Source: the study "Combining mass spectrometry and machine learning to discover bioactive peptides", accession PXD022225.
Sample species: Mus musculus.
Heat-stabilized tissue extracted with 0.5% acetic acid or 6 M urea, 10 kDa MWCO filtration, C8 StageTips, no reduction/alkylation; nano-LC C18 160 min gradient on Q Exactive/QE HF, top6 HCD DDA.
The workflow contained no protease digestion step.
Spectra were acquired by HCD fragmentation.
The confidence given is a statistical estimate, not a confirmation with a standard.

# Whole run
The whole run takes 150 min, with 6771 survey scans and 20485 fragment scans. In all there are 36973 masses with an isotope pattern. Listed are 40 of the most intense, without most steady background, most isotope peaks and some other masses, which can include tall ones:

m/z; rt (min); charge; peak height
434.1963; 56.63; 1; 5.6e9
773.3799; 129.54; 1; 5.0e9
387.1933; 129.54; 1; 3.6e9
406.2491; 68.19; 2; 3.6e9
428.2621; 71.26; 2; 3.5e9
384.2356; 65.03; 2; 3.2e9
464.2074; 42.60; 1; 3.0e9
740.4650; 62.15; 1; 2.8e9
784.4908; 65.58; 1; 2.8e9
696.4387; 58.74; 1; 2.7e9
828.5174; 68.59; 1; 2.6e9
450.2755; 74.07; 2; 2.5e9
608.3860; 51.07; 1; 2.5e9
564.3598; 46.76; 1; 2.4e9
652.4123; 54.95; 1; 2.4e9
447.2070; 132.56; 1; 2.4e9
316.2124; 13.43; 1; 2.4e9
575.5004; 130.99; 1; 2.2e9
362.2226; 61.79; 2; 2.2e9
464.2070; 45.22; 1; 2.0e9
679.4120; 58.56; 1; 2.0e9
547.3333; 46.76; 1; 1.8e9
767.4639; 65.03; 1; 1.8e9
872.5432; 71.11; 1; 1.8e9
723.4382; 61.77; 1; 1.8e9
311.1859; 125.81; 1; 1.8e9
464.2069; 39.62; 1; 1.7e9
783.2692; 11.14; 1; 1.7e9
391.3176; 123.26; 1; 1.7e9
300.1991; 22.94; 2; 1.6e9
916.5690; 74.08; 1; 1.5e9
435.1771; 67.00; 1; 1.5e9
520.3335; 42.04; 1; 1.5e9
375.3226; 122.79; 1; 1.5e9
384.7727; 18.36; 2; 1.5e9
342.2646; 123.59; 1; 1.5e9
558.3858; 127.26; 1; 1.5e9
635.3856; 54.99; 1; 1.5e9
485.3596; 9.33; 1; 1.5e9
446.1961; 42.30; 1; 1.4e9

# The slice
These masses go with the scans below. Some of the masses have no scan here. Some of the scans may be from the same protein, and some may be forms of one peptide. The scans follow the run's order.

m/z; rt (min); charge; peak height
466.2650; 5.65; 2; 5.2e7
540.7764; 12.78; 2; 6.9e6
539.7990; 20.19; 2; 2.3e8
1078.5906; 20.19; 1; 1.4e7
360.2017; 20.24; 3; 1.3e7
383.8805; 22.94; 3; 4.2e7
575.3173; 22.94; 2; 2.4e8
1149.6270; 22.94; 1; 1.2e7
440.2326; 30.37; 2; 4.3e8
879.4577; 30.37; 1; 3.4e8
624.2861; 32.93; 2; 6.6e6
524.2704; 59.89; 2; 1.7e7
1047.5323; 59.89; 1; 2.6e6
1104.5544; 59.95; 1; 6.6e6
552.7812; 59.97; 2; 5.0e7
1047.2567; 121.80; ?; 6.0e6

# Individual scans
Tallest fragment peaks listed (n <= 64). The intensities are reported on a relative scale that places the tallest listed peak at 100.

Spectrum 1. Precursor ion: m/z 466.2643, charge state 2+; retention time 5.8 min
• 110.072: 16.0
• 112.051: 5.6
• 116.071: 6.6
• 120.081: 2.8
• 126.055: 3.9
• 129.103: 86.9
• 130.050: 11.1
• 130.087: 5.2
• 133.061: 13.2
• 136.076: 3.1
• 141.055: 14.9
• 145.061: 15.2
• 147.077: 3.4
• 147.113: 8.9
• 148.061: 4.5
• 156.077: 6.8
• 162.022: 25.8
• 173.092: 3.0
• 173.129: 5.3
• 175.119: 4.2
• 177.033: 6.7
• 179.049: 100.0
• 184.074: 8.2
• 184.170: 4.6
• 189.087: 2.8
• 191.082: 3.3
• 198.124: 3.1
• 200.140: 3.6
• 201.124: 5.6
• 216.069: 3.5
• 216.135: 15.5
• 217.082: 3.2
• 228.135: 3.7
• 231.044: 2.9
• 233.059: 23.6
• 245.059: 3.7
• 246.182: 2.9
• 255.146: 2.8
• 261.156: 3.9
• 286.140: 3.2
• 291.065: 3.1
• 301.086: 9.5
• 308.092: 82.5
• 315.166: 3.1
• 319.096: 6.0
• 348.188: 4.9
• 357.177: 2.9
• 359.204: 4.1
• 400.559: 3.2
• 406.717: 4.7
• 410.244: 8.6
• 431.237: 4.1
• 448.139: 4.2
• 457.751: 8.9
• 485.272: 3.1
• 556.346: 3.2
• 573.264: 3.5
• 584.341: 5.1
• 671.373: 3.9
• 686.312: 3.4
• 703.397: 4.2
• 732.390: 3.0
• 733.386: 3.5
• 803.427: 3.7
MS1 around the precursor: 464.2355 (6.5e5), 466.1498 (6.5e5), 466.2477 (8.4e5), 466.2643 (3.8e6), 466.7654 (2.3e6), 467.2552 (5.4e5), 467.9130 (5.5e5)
Ranking:
#1 KADGIVSKN (90%)
Source protein: Small ribosomal subunit protein eS21 (Rps21, Q9CQR2)
Annotation: y1 133.061 | p-NH3++ 457.751 | b6 584.341 | y3 348.188 | b7 671.373 | y2 261.156 | y8 803.427 | b2 200.140 | a6 556.346 | b3 315.166 | b5 485.272 | y7 732.390

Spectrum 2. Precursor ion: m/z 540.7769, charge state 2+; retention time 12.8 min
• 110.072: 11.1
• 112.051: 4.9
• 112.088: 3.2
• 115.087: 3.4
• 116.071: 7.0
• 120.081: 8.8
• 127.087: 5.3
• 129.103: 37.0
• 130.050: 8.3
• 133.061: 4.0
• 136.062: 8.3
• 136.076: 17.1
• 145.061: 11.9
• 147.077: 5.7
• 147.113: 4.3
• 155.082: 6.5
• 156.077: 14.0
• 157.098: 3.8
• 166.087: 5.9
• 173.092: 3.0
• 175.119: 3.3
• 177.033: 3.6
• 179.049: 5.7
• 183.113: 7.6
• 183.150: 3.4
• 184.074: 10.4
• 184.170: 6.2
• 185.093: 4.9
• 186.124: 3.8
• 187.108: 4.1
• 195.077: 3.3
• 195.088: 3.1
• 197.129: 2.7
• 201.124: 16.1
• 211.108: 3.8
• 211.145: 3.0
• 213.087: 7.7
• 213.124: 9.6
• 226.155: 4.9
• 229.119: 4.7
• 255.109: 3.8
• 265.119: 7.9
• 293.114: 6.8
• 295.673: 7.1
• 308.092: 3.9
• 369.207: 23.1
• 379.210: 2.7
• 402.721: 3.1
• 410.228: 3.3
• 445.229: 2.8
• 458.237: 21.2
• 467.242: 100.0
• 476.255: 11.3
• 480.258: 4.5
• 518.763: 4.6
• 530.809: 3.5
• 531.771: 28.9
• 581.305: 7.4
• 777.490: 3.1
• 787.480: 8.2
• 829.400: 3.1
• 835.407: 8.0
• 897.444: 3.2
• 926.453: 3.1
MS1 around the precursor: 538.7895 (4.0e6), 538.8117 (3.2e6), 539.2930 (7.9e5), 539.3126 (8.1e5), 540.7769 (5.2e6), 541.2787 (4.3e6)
Ranking:
#1 EVDRTTGRF (99%)
Source protein: Small ribosomal subunit protein eS21 (Rps21, Q9CQR2)
Annotation: p-H2O++ 531.771 | y6++ 369.207 | b8++ 458.237 | a2 201.124 | y8++ 476.255 | immonium F 120.081 | y7-NH3 835.407 | y5 581.305 | y1 166.087 | b2 229.119 | y4 480.258 | b2-H2O 211.108 | immonium R-NH3 112.088 | y3 379.210

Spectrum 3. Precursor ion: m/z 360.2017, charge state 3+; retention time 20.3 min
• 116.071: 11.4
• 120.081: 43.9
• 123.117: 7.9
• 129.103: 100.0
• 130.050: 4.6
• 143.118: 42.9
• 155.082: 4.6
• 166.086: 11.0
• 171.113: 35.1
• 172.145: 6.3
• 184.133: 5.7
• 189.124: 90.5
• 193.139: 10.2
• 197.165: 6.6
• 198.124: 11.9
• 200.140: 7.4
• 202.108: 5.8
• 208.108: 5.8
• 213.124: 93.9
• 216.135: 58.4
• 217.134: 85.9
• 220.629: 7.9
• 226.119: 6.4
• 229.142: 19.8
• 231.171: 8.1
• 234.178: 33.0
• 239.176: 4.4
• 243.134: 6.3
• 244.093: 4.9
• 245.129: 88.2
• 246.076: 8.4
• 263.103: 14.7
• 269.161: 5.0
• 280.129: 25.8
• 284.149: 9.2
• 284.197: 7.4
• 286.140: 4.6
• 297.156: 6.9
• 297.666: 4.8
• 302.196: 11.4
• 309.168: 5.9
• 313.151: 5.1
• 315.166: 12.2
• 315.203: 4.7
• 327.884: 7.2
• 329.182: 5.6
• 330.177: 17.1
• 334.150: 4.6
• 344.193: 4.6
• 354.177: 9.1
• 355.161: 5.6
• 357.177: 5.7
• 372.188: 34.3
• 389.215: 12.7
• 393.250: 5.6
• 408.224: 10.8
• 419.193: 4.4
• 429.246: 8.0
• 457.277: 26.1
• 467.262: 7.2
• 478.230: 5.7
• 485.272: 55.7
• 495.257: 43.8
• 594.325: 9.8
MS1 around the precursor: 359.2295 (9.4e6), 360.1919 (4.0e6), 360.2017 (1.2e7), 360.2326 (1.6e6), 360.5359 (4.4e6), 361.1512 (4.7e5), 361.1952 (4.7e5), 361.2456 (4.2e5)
Compared with scan 1, this peptide measures about 147.07 Da heavier. Shared peaks include that scan's b2, b3 and b5. Shifted by that mass: that scan's y1 to 280.129 (y2 here), y2 to 408.224 (y3 here), y3 to 495.257 (y4 here).
Ranking:
#1 KADGIVSKNF (99%)
Source protein: Small ribosomal subunit protein eS21 (Rps21, Q9CQR2)
Annotation: b5 485.272 | immonium F 120.081 | y4 495.257 | b4 372.188 | a5 457.277 | y2 280.129 | internal SKN 330.177 | y2-NH3 263.103 | b3 315.166 | y1 166.086 | y3 408.224 | y5 594.325 | b4-H2O 354.177 | internal VSKN 429.246 | b2 200.140 | b5-H2O 467.262 | b3-H2O 297.156 | a2 172.145 | internal ADGI 357.177 | y4-NH3 478.230 | b4-NH3 355.161 | internal ADG 244.093 | y5++ 297.666 | internal VSK 315.203 | internal DGI 286.140 | a4 344.193

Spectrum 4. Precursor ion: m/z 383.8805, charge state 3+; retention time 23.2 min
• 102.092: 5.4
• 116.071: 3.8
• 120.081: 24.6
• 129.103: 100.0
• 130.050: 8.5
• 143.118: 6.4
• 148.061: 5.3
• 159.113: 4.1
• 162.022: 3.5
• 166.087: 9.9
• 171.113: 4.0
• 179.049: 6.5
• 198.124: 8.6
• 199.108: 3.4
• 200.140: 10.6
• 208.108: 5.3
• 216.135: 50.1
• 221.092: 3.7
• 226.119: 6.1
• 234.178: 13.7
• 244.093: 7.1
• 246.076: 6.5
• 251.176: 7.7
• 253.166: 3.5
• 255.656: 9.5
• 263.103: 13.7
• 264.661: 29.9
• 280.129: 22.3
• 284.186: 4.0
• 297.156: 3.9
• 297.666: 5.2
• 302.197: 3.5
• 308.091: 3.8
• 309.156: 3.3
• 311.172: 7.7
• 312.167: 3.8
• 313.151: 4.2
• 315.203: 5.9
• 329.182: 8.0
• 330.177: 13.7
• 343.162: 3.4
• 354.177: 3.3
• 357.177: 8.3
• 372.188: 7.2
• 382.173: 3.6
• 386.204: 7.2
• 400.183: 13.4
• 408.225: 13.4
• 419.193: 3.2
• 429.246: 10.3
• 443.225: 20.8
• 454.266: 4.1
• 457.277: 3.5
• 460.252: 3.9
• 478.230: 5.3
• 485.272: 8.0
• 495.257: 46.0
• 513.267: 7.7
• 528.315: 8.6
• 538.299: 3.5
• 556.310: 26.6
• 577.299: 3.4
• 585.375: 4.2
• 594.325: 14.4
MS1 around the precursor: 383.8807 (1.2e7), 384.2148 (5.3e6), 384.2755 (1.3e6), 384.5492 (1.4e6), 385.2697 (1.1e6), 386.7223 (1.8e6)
Compared with scan 3, the neutral mass is about 71.04 Da heavier. The peaks in common include that scan's y1, y2, y3, y4, y5 and y5++. Moved by the same mass: that scan's b3 to 386.204 (b4 here), b4 to 443.225 (b5 here), b5 to 556.310 (b6 here).
Ranking:
#1 AKADGIVSKNF (99%)
Source protein: Small ribosomal subunit protein eS21 (Rps21, Q9CQR2)
Annotation: y4 495.257 | b6 556.310 | immonium F 120.081 | y2 280.129 | b5 443.225 | y5 594.325 | internal SKN 330.177 | y2-NH3 263.103 | y3 408.225 | b2 200.140 | internal VSKN 429.246 | y1 166.087 | a6 528.315 | internal ADGI 357.177 | b4 386.204 | internal KADG 372.188 | internal ADG 244.093 | internal VSK 315.203 | y4-NH3 478.230 | y5++ 297.666 | internal SKN-H2O 312.167 | b6-H2O 538.299 | b3-H2O 253.166 | y5-NH3 577.299

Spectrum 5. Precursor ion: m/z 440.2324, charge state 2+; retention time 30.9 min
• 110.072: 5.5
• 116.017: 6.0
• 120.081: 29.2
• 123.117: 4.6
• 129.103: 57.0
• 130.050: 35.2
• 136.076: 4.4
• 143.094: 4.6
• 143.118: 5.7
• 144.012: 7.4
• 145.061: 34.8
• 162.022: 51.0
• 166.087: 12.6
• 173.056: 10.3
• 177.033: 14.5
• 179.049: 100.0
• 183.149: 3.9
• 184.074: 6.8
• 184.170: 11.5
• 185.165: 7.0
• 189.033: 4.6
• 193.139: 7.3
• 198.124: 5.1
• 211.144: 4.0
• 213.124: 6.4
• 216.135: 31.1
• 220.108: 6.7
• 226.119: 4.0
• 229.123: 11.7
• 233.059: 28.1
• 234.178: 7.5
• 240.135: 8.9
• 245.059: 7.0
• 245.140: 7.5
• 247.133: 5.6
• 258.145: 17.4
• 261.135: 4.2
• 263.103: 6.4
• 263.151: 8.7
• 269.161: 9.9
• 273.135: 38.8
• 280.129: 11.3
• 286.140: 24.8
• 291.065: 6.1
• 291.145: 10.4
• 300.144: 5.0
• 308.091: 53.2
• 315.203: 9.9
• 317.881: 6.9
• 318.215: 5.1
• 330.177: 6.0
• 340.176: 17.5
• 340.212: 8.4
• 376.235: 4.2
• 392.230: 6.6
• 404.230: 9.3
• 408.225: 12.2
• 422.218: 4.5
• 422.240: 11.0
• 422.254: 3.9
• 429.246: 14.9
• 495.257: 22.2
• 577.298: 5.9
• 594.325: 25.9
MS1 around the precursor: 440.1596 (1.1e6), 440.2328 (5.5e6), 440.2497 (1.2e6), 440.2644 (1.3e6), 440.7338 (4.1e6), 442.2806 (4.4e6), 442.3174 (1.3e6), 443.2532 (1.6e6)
Compared with scan 3, this peptide measures about 199.13 Da lighter. Shared peaks include scan 3's y1, y2, y3, y4 and y5. Shifted by that mass: that scan's b4 to 173.056 (b2 here), b5 to 286.140 (b3 here).
Ranking:
#1 DGIVSKNF (99%)
Source protein: Small ribosomal subunit protein eS21 (Rps21, Q9CQR2)
Annotation: a2 145.061 | immonium F 120.081 | y5 594.325 | b3 286.140 | y4 495.257 | a3 258.145 | internal VSKN 429.246 | y1 166.087 | y3 408.225 | y2 280.129 | b2 173.056 | internal VSK 315.203 | y2-NH3 263.103 | internal SKN 330.177 | y5-NH3 577.298

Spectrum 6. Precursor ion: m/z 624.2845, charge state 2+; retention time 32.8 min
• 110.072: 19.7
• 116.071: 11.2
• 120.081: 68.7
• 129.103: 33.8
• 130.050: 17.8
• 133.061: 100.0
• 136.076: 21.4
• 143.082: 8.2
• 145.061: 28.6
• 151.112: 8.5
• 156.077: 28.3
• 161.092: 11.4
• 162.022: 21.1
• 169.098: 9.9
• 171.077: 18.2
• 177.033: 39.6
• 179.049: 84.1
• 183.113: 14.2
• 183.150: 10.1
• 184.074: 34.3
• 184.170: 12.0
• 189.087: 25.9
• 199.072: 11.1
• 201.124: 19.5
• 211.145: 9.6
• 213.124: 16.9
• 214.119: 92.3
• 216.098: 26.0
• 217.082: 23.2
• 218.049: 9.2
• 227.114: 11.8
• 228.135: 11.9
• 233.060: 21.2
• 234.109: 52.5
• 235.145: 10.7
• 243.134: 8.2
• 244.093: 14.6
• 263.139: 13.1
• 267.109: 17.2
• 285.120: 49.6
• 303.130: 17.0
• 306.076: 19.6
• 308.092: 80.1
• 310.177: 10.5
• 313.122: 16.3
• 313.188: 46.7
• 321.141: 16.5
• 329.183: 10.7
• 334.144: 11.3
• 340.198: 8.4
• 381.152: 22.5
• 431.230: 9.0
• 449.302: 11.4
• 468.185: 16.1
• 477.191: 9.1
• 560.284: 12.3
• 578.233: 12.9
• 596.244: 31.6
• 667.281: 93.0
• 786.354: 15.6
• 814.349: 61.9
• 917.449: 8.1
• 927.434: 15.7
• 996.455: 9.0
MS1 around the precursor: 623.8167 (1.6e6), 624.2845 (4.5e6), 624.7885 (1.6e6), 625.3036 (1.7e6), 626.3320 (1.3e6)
Ranking:
#1 [Acetyl]-SHNSQAFLSTN (99%)
Source protein: Interferon-induced transmembrane protein 2 (Ifitm2, Q99J93)
Annotation: y1 133.061 | b6 667.281 | immonium F 120.081 | b7 814.349 | y2 234.109 | b5 596.244 | y2-H2O 216.098 | y2-NH3 217.082 | b3 381.152 | immonium H 110.072 | b1 130.050 | b2 267.109 | y3-H2O 303.130 | y3 321.141 | b4 468.185 | b8 927.434 | a7 786.354 | b5-H2O 578.233 | b6++ 334.144 | b9-H2O 996.455

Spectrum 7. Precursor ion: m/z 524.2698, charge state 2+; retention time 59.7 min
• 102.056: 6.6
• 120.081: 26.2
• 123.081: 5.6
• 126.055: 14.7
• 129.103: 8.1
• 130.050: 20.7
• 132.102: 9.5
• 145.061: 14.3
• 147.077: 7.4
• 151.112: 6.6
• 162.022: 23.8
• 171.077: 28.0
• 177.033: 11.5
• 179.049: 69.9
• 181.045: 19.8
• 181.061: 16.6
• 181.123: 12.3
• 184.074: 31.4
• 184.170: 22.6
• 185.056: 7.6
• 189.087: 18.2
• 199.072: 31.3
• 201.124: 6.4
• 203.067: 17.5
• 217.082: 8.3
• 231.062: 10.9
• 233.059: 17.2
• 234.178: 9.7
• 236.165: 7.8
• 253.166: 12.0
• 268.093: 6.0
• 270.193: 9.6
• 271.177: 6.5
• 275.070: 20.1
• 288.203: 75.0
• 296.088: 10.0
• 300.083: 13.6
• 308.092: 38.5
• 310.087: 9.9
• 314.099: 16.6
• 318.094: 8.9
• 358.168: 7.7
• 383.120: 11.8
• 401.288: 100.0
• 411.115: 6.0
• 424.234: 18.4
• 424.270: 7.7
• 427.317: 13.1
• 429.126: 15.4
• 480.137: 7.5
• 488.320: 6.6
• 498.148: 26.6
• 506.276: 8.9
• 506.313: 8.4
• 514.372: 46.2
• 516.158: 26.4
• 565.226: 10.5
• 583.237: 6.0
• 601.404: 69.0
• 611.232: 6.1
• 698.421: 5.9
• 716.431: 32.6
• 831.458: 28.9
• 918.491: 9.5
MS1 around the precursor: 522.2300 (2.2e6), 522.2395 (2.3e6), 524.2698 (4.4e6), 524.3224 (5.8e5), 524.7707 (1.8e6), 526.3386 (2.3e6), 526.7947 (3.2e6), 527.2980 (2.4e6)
Ranking:
#1 ESDDSILRL (99%)
Source protein: Small ribosomal subunit protein eS21 (Rps21, Q9CQR2)
Annotation: y3 401.288 | y2 288.203 | y5 601.404 | y4 514.372 | y6 716.431 | b2-H2O 199.072 | y7 831.458 | b5-H2O 516.158 | a2 189.087 | internal SD 203.067 | b3-H2O 314.099 | b4-H2O 429.126 | internal SDD-H2O 300.083 | internal DD 231.062 | y2-H2O 270.193 | y8 918.491 | y1 132.102 | internal SDD 318.094 | b2 217.082 | internal SD-H2O 185.056 | a1 102.056 | y2-NH3 271.177 | internal SI 201.124 | y6-H2O 698.421

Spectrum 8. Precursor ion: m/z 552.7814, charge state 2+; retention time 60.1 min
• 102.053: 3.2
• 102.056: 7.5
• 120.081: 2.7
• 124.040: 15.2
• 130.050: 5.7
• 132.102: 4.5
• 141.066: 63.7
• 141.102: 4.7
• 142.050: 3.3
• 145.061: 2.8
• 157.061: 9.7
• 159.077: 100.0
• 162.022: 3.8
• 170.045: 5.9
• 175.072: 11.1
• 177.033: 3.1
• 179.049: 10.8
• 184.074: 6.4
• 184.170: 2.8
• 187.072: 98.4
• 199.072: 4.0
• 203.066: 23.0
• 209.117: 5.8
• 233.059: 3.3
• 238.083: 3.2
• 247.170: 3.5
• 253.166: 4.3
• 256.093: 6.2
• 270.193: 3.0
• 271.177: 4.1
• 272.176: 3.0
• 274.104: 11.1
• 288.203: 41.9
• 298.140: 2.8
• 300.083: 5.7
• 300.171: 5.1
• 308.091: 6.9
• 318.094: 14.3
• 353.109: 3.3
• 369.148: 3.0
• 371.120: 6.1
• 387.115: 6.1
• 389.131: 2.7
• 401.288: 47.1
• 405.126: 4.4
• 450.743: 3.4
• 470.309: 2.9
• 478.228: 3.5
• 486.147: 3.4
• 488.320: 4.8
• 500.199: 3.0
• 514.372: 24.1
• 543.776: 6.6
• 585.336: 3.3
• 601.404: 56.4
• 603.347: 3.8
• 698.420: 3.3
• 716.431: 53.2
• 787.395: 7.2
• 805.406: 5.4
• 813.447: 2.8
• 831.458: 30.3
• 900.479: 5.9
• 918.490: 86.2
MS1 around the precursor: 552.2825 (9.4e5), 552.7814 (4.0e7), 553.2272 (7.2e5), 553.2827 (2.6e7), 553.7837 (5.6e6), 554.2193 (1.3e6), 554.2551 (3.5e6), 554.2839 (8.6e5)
Against scan 7, this peptide measures about 57.02 Da heavier. Recurring here: that scan's y1, y2, y3, y4, y5, y6, y7 and y8. Moved by the same mass: scan 7's b2 to 274.104 (b3 here).
Ranking:
#1 GESDDSILRL (99%)
Source protein: Small ribosomal subunit protein eS21 (Rps21, Q9CQR2)
Annotation: a2 159.077 | b2 187.072 | y8 918.490 | y5 601.404 | y6 716.431 | y3 401.288 | y2 288.203 | y7 831.458 | y4 514.372 | internal SD 203.066 | internal SDD 318.094 | internal SD-CO 175.072 | b3 274.104 | immonium E 102.056 | p-H2O++ 543.776 | b3-H2O 256.093 | b4-H2O 371.120 | y8-H2O 900.479 | internal SDD-H2O 300.083 | y1 132.102 | internal SDDS 405.126 | y2-NH3 271.177 | b9-H2O++ 478.228 | y8-H2O++ 450.743 | b5-H2O 486.147 | y6-H2O 698.420 | y2-H2O 270.193 | internal SILR 470.309 | y7-H2O 813.447 | b4 389.131

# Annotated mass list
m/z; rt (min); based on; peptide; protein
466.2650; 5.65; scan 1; KADGIVSKN; Rps21
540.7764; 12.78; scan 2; EVDRTTGRF; Rps21
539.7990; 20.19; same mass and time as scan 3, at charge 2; KADGIVSKNF; Rps21
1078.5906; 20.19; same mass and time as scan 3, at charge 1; KADGIVSKNF; Rps21
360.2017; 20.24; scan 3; KADGIVSKNF; Rps21
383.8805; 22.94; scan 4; AKADGIVSKNF; Rps21
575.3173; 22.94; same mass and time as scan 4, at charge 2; AKADGIVSKNF; Rps21
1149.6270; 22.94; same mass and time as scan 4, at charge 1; AKADGIVSKNF; Rps21
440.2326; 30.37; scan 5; DGIVSKNF; Rps21
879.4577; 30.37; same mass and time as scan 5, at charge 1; DGIVSKNF; Rps21
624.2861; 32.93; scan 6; [Acetyl]-SHNSQAFLSTN; Ifitm2
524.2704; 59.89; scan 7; ESDDSILRL; Rps21
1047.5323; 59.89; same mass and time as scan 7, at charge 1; ESDDSILRL; Rps21
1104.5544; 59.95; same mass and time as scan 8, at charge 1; GESDDSILRL; Rps21
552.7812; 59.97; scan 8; GESDDSILRL; Rps21
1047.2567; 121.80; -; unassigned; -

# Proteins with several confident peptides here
- Scans 1, 2, 3, 4, 5, 7 and 8: 7 peptides of Small ribosomal subunit protein eS21 (Rps21, Q9CQR2). These scans cover residues 38-46 and 63-83 of its 83 residues.